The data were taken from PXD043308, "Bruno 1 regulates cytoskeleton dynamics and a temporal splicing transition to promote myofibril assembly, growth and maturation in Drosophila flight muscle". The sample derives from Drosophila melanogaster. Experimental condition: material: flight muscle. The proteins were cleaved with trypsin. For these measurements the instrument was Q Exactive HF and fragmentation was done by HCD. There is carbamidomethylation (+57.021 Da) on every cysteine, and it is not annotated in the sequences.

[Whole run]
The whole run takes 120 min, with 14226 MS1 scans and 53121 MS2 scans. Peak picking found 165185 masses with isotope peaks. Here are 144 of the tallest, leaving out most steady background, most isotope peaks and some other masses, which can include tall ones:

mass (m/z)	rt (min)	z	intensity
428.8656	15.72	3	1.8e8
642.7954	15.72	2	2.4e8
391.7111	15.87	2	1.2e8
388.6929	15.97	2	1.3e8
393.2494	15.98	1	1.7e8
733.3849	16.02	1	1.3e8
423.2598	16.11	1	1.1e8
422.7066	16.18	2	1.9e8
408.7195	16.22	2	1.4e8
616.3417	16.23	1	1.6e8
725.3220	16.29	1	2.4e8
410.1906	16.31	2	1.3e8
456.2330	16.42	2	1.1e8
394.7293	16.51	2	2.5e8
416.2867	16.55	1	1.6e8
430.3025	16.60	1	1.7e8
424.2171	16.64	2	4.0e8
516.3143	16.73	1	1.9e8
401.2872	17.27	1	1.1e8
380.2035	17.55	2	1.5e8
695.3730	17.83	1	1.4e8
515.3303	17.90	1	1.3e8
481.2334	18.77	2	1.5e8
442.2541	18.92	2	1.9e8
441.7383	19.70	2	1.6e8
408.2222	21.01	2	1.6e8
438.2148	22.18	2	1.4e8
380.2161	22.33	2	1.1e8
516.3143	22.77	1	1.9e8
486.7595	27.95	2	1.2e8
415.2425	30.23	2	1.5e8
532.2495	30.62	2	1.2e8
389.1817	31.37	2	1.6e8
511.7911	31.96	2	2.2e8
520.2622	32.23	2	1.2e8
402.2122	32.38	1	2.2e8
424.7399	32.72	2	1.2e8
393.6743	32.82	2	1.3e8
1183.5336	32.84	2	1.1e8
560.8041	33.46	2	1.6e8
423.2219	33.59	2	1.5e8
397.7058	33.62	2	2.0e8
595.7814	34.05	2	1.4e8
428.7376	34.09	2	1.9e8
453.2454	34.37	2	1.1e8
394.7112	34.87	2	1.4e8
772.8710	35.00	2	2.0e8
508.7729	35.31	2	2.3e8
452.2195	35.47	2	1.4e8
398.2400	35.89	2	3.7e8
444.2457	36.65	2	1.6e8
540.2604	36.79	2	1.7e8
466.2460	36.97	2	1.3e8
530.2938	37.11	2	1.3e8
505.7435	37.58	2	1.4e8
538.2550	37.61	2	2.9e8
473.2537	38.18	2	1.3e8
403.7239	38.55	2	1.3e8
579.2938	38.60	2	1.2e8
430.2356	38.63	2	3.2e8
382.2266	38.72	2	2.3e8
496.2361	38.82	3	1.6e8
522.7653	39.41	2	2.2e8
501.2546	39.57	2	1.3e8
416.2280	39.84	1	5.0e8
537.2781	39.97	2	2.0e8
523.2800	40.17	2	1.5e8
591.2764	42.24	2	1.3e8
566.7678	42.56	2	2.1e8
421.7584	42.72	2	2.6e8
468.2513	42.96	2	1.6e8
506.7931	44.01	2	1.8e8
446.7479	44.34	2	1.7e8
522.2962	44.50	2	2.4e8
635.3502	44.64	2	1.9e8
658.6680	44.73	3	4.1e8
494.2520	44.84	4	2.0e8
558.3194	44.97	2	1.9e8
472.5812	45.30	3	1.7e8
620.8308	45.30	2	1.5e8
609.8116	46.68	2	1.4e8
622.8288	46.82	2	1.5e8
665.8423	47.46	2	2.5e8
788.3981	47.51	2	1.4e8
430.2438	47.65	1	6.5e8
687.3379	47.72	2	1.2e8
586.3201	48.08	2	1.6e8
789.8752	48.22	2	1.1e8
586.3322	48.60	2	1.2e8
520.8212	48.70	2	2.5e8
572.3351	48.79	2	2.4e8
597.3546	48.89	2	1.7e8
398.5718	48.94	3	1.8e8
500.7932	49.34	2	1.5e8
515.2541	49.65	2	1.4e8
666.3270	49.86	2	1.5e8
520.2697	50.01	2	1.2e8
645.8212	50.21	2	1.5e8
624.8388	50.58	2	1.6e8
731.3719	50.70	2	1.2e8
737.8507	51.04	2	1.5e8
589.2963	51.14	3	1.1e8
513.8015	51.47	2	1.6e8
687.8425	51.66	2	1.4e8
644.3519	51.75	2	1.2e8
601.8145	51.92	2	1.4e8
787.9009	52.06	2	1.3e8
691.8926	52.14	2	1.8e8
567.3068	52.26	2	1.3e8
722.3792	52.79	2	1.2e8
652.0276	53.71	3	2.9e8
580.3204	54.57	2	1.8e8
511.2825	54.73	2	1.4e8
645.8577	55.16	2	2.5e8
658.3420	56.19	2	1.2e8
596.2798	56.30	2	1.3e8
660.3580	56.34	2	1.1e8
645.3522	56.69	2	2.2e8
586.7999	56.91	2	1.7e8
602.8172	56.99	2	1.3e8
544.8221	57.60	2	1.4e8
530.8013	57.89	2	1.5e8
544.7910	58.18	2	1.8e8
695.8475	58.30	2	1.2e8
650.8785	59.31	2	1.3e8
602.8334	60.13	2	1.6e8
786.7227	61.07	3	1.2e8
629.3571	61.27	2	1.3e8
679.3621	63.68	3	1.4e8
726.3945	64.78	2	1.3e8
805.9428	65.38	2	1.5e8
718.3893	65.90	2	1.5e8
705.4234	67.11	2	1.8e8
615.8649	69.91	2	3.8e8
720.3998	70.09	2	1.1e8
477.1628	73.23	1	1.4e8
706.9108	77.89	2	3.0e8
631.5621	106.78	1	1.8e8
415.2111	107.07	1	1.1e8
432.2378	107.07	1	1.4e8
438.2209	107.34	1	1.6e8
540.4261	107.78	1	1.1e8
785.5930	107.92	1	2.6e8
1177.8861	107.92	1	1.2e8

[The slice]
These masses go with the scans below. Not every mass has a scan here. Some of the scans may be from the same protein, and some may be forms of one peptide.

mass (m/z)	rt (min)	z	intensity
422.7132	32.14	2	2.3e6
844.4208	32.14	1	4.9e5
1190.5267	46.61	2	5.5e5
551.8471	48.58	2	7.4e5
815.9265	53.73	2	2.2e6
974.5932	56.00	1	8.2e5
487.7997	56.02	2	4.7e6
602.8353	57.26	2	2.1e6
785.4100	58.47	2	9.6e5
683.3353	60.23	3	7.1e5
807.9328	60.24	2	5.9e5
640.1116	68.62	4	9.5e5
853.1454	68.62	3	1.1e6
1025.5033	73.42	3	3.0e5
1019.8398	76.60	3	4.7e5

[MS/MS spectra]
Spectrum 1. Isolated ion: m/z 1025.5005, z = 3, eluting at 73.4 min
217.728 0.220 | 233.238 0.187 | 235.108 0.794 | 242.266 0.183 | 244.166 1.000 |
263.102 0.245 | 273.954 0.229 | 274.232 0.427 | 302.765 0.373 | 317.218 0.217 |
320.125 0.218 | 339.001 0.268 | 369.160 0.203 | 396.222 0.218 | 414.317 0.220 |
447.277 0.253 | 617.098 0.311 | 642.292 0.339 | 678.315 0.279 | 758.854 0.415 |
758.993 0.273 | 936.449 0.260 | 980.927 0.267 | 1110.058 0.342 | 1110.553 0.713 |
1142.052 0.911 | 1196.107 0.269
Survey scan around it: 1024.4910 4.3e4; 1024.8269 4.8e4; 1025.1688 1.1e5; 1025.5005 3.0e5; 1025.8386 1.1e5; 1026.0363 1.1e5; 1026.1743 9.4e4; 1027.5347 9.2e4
Top candidate: DFGSTLGIPLHVFGPETHMTAICGM[Oxidation]ALGK isolated at M+1
Est. probability: 35%
Other contenders: DFGSTLGIPLHVFGPETHM[Oxidation]TAICGMALGK isolated at M+1 (20%)
Positional isomers that this scan does not fully resolve.
From: ATP-citrate synthase (Acly, E2QCF1), if the peptide is right
Annotation for the first candidate: 317.218 -> y3 +LGK, 936.449 -> y9, 1142.052 -> y21(2+), 263.102 -> b2 +DF, 320.125 -> b3 +G, 678.315 -> b7, 1110.058 -> y21-64(2+), 235.108 -> a2, 1110.553 -> y21-64(2+) M+1

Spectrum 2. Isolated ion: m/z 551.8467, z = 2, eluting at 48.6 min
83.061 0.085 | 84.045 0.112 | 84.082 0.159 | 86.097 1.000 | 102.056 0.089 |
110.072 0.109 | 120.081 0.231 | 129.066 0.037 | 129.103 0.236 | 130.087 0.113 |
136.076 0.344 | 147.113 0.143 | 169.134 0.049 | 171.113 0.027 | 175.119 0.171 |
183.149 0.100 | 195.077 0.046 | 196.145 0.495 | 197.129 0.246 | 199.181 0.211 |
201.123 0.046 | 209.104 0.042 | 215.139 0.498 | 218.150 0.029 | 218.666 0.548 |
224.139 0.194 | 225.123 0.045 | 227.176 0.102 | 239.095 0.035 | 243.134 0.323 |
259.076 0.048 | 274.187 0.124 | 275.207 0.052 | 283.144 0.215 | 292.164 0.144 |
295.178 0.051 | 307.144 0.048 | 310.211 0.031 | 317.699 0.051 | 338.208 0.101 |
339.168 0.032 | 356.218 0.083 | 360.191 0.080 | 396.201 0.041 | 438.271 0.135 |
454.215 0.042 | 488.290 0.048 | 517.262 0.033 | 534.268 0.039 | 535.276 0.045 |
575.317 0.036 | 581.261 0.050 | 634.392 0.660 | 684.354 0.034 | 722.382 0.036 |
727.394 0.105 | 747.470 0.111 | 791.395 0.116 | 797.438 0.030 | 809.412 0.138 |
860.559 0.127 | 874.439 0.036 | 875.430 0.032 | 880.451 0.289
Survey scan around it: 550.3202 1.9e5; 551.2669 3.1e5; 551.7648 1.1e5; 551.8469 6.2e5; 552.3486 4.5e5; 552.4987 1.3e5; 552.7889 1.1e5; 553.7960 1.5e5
Top candidate: EILIPVYKK
Est. probability: 99%
Other contenders: none
From: ATP-citrate synthase (Acly, E2QCF1)
Annotation: 147.113 -> y1 +K, 275.207 -> y2 +K, 438.271 -> y3 +Y, 634.392 -> y5 +PV, 317.699 -> y5(2+), 747.470 -> y6 +I, 860.559 -> y7 +L, 243.134 -> b2 +EI, 356.218 -> b3 +L, 129.103 -> y1-18, 130.087 -> y1-17, 225.123 -> b2-18, 338.208 -> b3-18, 102.056 -> a1, 215.139 -> a2, 169.134 -> internal PV-28, 197.129 -> internal PV, 199.181 -> internal IL-28, 227.176 -> internal IL, 292.164 -> internal YK, 310.211 -> internal IPV, 360.191 -> internal PVY, 488.290 -> internal PVYK, 84.045 -> imm. E-18, 84.082 -> imm. K-17, 86.097 -> imm. L/I, 136.076 -> imm. Y

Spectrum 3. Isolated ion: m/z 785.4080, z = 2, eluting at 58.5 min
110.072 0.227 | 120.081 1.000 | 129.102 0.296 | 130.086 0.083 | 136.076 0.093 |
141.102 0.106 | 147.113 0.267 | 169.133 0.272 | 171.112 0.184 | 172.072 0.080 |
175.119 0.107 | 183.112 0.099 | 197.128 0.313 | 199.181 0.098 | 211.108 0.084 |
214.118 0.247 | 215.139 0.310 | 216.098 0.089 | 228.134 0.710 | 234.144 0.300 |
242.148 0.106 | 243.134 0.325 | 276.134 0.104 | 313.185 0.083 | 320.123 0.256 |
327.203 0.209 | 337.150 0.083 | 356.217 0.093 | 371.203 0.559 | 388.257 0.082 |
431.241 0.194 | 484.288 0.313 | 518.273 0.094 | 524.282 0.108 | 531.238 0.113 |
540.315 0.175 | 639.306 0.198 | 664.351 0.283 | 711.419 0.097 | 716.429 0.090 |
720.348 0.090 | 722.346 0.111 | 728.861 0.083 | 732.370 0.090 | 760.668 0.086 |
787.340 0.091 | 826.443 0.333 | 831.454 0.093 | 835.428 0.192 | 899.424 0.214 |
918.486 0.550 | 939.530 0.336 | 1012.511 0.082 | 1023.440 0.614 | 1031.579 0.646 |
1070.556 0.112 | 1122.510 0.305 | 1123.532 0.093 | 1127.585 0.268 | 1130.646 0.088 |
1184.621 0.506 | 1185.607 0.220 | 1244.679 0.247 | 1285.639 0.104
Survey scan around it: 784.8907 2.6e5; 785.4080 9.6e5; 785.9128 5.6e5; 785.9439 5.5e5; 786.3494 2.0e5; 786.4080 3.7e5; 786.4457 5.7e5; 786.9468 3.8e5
Top candidate: IGNTGGMLDNILHSK
Est. probability: 99%
Other contenders: none
From: ATP-citrate synthase (Acly, E2QCF1)
Annotation: 147.113 -> y1 +K, 234.144 -> y2 +S, 371.203 -> y3 +H, 484.288 -> y4 +L, 711.419 -> y6 +NI, 826.443 -> y7 +D, 939.530 -> y8 +L, 1070.556 -> y9 +M, 1127.585 -> y10 +G, 1184.621 -> y11 +G, 1285.639 -> y12 +T, 728.861 -> y14(2+) +GN, 171.112 -> b2 +IG, 129.102 -> y1-18, 130.086 -> y1-17, 720.348 -> y14-17(2+), 216.098 -> internal TGG, 110.072 -> imm. H
Apparently also in the isolation window: LNVNVISDTQVLQK [z=2] - 228.134 -> b2, 327.203 -> b3, 388.257 -> y3, 540.315 -> b5, 716.429 -> y6, 831.454 -> y7, 918.486 -> y8, 1130.646 -> y10, 1244.679 -> y11

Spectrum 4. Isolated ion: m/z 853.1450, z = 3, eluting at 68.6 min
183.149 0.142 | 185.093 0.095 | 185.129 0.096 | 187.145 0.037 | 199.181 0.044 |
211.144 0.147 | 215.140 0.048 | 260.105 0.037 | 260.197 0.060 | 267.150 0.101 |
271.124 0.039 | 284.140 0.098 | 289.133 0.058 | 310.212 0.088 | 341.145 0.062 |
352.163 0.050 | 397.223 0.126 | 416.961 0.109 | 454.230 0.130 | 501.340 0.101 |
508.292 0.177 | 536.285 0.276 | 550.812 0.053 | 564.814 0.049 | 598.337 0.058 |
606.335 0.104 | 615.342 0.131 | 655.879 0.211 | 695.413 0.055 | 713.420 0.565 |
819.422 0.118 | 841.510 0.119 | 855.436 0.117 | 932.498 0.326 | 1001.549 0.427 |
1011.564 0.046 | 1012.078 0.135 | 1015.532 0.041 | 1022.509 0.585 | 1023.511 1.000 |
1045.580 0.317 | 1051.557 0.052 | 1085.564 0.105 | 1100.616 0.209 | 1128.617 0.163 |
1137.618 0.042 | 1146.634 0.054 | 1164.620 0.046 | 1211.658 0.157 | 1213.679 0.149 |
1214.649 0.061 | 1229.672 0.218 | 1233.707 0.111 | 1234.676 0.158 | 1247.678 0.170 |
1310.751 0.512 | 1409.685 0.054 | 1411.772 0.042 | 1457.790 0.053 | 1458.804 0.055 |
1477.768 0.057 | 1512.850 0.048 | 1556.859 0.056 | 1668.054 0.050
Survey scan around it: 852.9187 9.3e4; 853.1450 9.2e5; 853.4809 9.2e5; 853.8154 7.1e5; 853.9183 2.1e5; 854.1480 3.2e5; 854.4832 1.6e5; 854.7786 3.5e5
Top candidate: LAVDHPWLLTTPLVCKPDQLIK
Est. probability: 99%
Other contenders: none
From: ATP-citrate synthase (Acly, E2QCF1)
Annotation: 260.197 -> y2 +IK, 187.145 -> y3(2+) +L, 501.340 -> y4 +Q, 713.420 -> y6 +PD, 841.510 -> y7 +K, 1001.549 -> y8 +C, 1100.616 -> y9 +V, 550.812 -> y9(2+), 1213.679 -> y10 +L, 1310.751 -> y11 +P, 655.879 -> y11(2+), 1512.850 -> y13 +TT, 1011.564 -> y17(2+), 1137.618 -> y19(2+) +DH, 185.129 -> b2 +LA, 536.285 -> b5 +VDH, 819.422 -> b7 +PW, 932.498 -> b8 +L, 1045.580 -> b9 +L, 1146.634 -> b10 +T, 1247.678 -> b11 +T, 695.413 -> y6-18, 1128.617 -> b10-18, 564.814 -> b10-18(2+), 1229.672 -> b11-18, 615.342 -> b11-18(2+), 508.292 -> a5, 183.149 -> internal PL-28, 211.144 -> internal PL, 215.140 -> internal LT, 260.105 -> internal VC, 284.140 -> internal PW, 289.133 -> internal CK, 310.212 -> internal PLV, 341.145 -> internal PDQ, 352.163 -> internal VDH, 397.223 -> internal PWL, 454.230 -> internal PDQL, 598.337 -> internal PLVCK

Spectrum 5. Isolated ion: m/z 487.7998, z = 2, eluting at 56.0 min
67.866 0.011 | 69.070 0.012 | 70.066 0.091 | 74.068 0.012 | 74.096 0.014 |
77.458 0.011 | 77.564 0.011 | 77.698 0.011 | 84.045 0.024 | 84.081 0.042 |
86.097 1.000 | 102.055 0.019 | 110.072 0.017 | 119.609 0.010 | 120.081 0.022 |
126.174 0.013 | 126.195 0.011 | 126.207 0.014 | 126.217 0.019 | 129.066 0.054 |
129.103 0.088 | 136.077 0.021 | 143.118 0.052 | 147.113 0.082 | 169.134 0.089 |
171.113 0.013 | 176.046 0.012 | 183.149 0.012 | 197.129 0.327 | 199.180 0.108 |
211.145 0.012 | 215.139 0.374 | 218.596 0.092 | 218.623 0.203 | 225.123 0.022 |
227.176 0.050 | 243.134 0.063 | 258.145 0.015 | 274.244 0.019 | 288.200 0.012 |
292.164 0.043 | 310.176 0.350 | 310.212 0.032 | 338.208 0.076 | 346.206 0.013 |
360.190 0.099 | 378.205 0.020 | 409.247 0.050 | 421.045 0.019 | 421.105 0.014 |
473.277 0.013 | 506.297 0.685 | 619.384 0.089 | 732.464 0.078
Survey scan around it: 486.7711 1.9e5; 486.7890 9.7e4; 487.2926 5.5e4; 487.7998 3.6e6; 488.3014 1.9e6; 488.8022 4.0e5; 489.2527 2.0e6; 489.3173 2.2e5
Relative to scan 2, the neutral mass is about 128.09 Da lighter. The peaks in common include scan 2's b2 and y1. Moved by the same mass: that scan's y3 to 310.176 (y2 here), y5 to 506.297 (y4 here), y6 to 619.384 (y5 here), y7 to 732.464 (y6 here).
Top candidate: EILIPVYK
Est. probability: 99%
Other contenders: none
From: ATP-citrate synthase (Acly, E2QCF1)
Annotation: 147.113 -> y1 +K, 310.176 -> y2 +Y, 409.247 -> y3 +V, 506.297 -> y4 +P, 619.384 -> y5 +I, 732.464 -> y6 +L, 243.134 -> b2 +EI, 129.103 -> y1-18, 292.164 -> y2-18, 225.123 -> b2-18, 338.208 -> b3-18, 102.055 -> a1, 215.139 -> a2, 169.134 -> internal PV-28, 183.149 -> internal IP-28, 197.129 -> internal PV, 199.180 -> internal IL-28, 211.145 -> internal IP, 227.176 -> internal IL, 310.212 -> internal IPV, 360.190 -> internal PVY, 473.277 -> internal IPVY, 70.066 -> imm. P, 84.045 -> imm. E-18, 84.081 -> imm. K-17, 86.097 -> imm. L/I, 136.077 -> imm. Y

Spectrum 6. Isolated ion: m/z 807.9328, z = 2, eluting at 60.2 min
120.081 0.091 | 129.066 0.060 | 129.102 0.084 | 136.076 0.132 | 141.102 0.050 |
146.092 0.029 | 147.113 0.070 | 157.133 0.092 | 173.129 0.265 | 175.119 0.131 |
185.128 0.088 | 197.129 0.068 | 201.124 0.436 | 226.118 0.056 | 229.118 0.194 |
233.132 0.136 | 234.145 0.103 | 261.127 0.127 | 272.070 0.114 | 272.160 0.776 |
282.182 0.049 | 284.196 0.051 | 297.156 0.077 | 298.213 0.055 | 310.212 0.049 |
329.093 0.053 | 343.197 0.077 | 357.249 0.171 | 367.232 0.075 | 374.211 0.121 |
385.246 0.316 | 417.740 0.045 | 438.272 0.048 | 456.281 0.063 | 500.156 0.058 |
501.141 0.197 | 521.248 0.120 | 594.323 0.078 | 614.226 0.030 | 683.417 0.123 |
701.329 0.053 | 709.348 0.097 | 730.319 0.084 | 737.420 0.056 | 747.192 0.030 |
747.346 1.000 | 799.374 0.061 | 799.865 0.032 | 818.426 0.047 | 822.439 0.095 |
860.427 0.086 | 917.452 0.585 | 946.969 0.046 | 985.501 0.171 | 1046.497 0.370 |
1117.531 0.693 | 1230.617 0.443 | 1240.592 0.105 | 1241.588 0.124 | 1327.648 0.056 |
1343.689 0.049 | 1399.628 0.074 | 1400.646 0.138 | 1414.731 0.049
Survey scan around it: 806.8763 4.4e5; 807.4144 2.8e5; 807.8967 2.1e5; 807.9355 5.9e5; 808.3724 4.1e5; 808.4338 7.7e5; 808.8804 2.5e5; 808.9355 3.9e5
Top candidate: TVAIIAEGIPENMTR
Est. probability: 99%
Other contenders: none
From: ATP-citrate synthase (Acly, E2QCF1)
Annotation: 175.119 -> y1 +R, 521.248 -> y4 +NMT, 747.346 -> y6 +PE, 860.427 -> y7 +I, 917.452 -> y8 +G, 1046.497 -> y9 +E, 1117.531 -> y10 +A, 1230.617 -> y11 +I, 1343.689 -> y12 +I, 1414.731 -> y13 +A, 201.124 -> b2 +TV, 272.160 -> b3 +A, 385.246 -> b4 +I, 730.319 -> y6-17, 367.232 -> b4-18, 737.420 -> b8-18, 173.129 -> a2, 357.249 -> a4, 157.133 -> internal AI-28, 185.128 -> internal AI, 284.196 -> internal VAI, 298.213 -> internal AII

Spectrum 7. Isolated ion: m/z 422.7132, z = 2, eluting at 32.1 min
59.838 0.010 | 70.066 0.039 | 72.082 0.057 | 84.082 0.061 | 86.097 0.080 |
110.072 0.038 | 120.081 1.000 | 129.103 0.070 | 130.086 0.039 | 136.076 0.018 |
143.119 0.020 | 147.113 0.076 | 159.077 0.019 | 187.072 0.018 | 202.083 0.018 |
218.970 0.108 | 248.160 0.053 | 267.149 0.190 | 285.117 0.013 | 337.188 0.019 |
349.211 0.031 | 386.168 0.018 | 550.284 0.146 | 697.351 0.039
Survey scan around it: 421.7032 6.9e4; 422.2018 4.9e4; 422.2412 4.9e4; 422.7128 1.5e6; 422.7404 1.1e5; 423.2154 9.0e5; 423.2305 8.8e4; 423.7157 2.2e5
Top candidate: FFSNTTK
Est. probability: 99%
Other contenders: none
From: ATP-citrate synthase (Acly, E2QCF1)
Annotation: 147.113 -> y1 +K, 248.160 -> y2 +T, 349.211 -> y3 +T, 550.284 -> y5 +SN, 697.351 -> y6 +F, 129.103 -> y1-18, 130.086 -> y1-17, 267.149 -> a2, 202.083 -> internal SN, 84.082 -> imm. K-17, 120.081 -> imm. F

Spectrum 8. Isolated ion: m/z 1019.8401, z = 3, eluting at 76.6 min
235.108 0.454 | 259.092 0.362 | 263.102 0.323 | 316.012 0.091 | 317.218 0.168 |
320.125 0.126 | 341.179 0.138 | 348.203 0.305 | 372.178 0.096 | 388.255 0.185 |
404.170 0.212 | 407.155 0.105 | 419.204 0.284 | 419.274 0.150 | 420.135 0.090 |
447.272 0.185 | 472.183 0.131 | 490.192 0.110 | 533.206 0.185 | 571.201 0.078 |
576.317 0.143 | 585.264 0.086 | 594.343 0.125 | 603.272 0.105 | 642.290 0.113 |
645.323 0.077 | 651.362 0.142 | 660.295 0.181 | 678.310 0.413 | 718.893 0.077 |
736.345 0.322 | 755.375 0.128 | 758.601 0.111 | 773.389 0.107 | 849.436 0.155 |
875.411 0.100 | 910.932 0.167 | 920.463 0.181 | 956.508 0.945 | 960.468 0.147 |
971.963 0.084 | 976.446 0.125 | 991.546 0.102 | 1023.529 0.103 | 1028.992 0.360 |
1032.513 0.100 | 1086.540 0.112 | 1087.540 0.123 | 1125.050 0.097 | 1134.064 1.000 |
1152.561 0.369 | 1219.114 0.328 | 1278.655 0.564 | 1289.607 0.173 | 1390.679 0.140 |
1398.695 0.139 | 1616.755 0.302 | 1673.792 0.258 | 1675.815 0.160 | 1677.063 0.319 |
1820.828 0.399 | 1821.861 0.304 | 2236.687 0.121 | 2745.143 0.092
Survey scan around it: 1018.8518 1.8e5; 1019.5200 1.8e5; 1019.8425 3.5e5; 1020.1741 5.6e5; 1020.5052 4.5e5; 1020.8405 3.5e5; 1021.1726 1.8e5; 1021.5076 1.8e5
Top candidate: DFGSTLGIPLHVFGPETHMTAICGMALGK
Est. probability: 99%
Other contenders: none
From: ATP-citrate synthase (Acly, E2QCF1)
Annotation: 317.218 -> y3 +LGK, 388.255 -> y4 +A, 576.317 -> y6 +GM, 736.345 -> y7 +C, 849.436 -> y8 +I, 920.463 -> y9 +A, 1152.561 -> y11 +MT, 1289.607 -> y12 +H, 645.323 -> y12(2+), 1390.679 -> y13 +T, 1616.755 -> y15 +PE, 1673.792 -> y16 +G, 1820.828 -> y17 +F, 910.932 -> y17(2+), 960.468 -> y18(2+) +V, 1028.992 -> y19(2+) +H, 1134.064 -> y21(2+) +PL, 1219.114 -> y23(2+) +GI, 263.102 -> b2 +DF, 320.125 -> b3 +G, 407.155 -> b4 +S, 678.310 -> b7 +TLG, 1125.050 -> y21-18(2+), 490.192 -> b5-18, 603.272 -> b6-18, 660.295 -> b7-18, 773.389 -> b8-18, 235.108 -> a2, 348.203 -> internal PLH, 420.135 -> internal CGMA, 447.272 -> internal PLHV, 594.343 -> internal PLHVF, 651.362 -> internal PLHVFG

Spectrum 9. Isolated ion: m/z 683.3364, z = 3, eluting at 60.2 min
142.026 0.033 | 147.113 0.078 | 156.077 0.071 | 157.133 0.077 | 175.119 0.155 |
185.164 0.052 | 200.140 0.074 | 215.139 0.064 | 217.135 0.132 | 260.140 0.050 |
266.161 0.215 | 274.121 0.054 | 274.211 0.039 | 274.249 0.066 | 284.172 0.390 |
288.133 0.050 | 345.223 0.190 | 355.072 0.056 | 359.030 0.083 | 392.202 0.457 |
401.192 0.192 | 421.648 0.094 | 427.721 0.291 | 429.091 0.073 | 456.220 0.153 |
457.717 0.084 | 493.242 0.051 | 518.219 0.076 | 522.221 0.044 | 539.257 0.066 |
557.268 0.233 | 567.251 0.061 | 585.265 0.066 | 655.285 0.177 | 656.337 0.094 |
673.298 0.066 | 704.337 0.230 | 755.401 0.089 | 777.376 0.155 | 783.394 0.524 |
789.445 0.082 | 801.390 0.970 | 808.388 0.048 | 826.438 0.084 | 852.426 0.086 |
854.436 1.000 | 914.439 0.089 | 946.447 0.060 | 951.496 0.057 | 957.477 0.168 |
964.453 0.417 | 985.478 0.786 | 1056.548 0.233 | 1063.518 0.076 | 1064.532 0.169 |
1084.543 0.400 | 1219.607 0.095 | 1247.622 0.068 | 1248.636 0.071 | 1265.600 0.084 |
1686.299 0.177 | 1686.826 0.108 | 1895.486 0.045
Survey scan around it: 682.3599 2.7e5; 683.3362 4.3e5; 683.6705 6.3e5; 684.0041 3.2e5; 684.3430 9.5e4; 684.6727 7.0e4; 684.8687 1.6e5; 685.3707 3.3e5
Top candidate: RDEPSVVAMVYPFTGDHK
Est. probability: 99%
Other contenders: none
From: ATP-citrate synthase (Acly, E2QCF1)
Annotation: 147.113 -> y1 +K, 284.172 -> y2 +H, 456.220 -> y4 +GD, 557.268 -> y5 +T, 704.337 -> y6 +F, 801.390 -> y7 +P, 964.453 -> y8 +Y, 1063.518 -> y9 +V, 1265.600 -> y11 +AM, 946.447 -> y17(2+), 585.265 -> b5, 783.394 -> b7 +VV, 392.202 -> b7(2+), 854.436 -> b8 +A, 427.721 -> b8(2+), 985.478 -> b9 +M, 493.242 -> b9(2+), 1084.543 -> b10 +V, 1247.622 -> b11 +Y, 266.161 -> y2-18, 539.257 -> y5-18, 567.251 -> b5-18, 755.401 -> a7, 826.438 -> a8, 957.477 -> a9, 1056.548 -> a10, 1219.607 -> a11, 655.285 -> internal PFTGDH, 1248.636 -> b11 M+1

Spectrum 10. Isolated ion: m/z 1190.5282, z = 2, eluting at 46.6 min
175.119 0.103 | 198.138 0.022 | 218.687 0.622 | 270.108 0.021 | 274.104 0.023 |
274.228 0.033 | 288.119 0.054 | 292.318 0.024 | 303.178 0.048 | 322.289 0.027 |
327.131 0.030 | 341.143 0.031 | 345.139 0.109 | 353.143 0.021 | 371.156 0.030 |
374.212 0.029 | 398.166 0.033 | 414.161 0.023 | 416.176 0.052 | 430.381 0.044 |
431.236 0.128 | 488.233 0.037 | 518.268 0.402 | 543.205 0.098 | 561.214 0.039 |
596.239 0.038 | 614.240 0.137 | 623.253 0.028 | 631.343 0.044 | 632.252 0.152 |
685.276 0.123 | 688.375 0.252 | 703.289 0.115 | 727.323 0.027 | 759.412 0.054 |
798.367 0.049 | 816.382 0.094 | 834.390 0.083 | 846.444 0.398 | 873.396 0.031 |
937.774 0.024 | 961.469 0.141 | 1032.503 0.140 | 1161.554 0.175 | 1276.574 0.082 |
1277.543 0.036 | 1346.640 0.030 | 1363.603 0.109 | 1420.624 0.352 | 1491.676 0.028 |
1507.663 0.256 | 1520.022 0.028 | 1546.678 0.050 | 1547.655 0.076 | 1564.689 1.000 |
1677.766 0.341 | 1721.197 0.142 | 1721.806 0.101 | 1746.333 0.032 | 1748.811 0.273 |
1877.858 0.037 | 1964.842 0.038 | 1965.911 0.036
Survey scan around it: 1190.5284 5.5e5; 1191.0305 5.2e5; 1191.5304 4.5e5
Top candidate: AASDASEALGSGSDEADSAGISGAQR
Est. probability: 99%
Other contenders: none
From: ATP-citrate synthase (Acly, E2QCF1)
Annotation: 175.119 -> y1 +R, 303.178 -> y2 +Q, 374.212 -> y3 +A, 431.236 -> y4 +G, 518.268 -> y5 +S, 631.343 -> y6 +I, 688.375 -> y7 +G, 759.412 -> y8 +A, 846.444 -> y9 +S, 961.469 -> y10 +D, 1032.503 -> y11 +A, 1161.554 -> y12 +E, 1276.574 -> y13 +D, 1363.603 -> y14 +S, 1420.624 -> y15 +G, 1507.663 -> y16 +S, 1564.689 -> y17 +G, 1677.766 -> y18 +L, 1748.811 -> y19 +A, 1877.858 -> y20 +E, 345.139 -> b4, 416.176 -> b5 +A, 632.252 -> b7 +SE, 703.289 -> b8 +A, 816.382 -> b9 +L, 873.396 -> b10 +G, 1546.678 -> y17-18, 1547.655 -> y17-17, 327.131 -> b4-18, 398.166 -> b5-18, 614.240 -> b7-18, 685.276 -> b8-18, 798.367 -> b9-18, 270.108 -> internal ASE-18, 274.104 -> internal ASD, 288.119 -> internal ASE

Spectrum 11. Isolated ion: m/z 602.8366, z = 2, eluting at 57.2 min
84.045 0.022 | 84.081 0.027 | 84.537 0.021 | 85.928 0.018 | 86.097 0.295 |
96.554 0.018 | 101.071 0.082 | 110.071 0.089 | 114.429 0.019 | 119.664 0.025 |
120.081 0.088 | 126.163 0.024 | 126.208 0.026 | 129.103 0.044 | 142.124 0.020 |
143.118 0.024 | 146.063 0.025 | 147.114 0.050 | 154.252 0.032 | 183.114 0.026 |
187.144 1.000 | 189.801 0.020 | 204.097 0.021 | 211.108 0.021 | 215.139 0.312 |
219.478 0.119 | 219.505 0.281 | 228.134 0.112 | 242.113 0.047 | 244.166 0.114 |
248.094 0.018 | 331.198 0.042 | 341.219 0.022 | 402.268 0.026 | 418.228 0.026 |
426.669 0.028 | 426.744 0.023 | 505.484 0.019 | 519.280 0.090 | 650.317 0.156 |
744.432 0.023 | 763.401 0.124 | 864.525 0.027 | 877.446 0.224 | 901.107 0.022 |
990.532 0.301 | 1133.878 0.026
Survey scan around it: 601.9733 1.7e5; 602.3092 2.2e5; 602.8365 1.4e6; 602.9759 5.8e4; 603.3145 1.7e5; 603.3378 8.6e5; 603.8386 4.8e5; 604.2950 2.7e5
Top candidate: TILNLMTSSPK
Est. probability: 99%
Other contenders: none
From: ATP-citrate synthase (Acly, E2QCF1)
Annotation: 147.114 -> y1 +K, 244.166 -> y2 +P, 331.198 -> y3 +S, 418.228 -> y4 +S, 519.280 -> y5 +T, 650.317 -> y6 +M, 763.401 -> y7 +L, 877.446 -> y8 +N, 990.532 -> y9 +L, 215.139 -> b2 +TI, 129.103 -> y1-18, 187.144 -> a2, 228.134 -> internal LN, 341.219 -> internal ILN, 84.081 -> imm. K-17, 86.097 -> imm. L/I

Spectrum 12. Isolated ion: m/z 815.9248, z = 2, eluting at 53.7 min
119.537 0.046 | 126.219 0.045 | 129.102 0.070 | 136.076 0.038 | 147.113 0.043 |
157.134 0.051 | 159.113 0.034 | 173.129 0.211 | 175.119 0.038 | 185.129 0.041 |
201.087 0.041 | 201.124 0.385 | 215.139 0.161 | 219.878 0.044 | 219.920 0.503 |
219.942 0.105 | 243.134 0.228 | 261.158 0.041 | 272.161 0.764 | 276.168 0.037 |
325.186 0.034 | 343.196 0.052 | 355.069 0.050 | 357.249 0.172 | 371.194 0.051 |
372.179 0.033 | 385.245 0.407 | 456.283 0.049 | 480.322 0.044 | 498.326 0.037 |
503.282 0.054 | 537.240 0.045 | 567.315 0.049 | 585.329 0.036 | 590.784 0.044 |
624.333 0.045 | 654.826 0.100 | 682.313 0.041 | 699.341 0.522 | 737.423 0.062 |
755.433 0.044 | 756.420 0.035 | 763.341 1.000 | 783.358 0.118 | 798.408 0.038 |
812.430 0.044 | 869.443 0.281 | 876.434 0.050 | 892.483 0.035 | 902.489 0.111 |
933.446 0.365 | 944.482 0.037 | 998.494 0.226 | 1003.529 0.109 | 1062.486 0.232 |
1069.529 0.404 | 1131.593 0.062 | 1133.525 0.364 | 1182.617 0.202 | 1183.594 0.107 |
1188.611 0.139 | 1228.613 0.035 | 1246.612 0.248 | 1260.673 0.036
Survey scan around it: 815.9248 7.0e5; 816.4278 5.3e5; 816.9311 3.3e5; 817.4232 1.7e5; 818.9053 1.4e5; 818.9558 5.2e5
Compared with scan 6, the neutral mass is about 15.98 Da heavier. The peaks in common include that scan's b2, b3, b4 and y1. Shifted by that mass: that scan's y6 to 763.341, y8 to 933.446, y9 to 1062.486, y10 to 1133.525, y11 to 1246.612.
Top candidate: TVAIIAEGIPENM[Oxidation]TR
Est. probability: 99%
Other contenders: none
From: ATP-citrate synthase (Acly, E2QCF1)
Annotation: 175.119 -> y1 +R, 276.168 -> y2 +T, 763.341 -> y6, 933.446 -> y8 +GI, 1062.486 -> y9 +E, 1133.525 -> y10 +A, 1246.612 -> y11 +I, 201.124 -> b2 +TV, 272.161 -> b3 +A, 385.245 -> b4 +I, 498.326 -> b5 +I, 755.433 -> b8 +AEG, 699.341 -> y6-64, 812.430 -> y7-64, 869.443 -> y8-64, 998.494 -> y9-64, 1069.529 -> y10-64, 1182.617 -> y11-64, 480.322 -> b5-18, 737.423 -> b8-18, 173.129 -> a2, 357.249 -> a4, 157.134 -> internal AI-28, 185.129 -> internal AI, 201.087 -> internal AE, 371.194 -> internal IAEG

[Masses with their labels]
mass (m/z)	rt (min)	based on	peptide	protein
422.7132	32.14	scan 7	FFSNTTK	Acly
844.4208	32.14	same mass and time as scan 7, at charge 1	FFSNTTK	Acly
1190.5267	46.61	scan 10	AASDASEALGSGSDEADSAGISGAQR	Acly
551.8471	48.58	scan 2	EILIPVYKK	Acly
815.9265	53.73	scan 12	TVAIIAEGIPENM[Oxidation]TR	Acly
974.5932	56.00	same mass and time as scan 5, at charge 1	EILIPVYK	Acly
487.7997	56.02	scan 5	EILIPVYK	Acly
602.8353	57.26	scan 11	TILNLMTSSPK	Acly
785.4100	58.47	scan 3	IGNTGGMLDNILHSK	Acly
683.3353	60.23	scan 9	RDEPSVVAMVYPFTGDHK	Acly
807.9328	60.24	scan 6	TVAIIAEGIPENMTR	Acly
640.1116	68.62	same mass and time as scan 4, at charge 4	LAVDHPWLLTTPLVCKPDQLIK	Acly
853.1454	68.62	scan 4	LAVDHPWLLTTPLVCKPDQLIK	Acly
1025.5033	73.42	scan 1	DFGSTLGIPLHVFGPETHMTAICGM[Oxidation]ALGK isolated at M+1 (only a guess)	Acly, if the peptide is right
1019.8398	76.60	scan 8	DFGSTLGIPLHVFGPETHMTAICGMALGK	Acly

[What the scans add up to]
- Scans 2, 3, 4, 5, 6, 7, 8, 9, 10, 11 and 12: 10 peptides of ATP-citrate synthase (Acly, E2QCF1). These scans cover residues 43-64, 323-333, 395-423, 453-478, 487-493, 516-533, 542-550, 588-602 and 631-645 of its 1095 residues. Scan 1 may belong here too.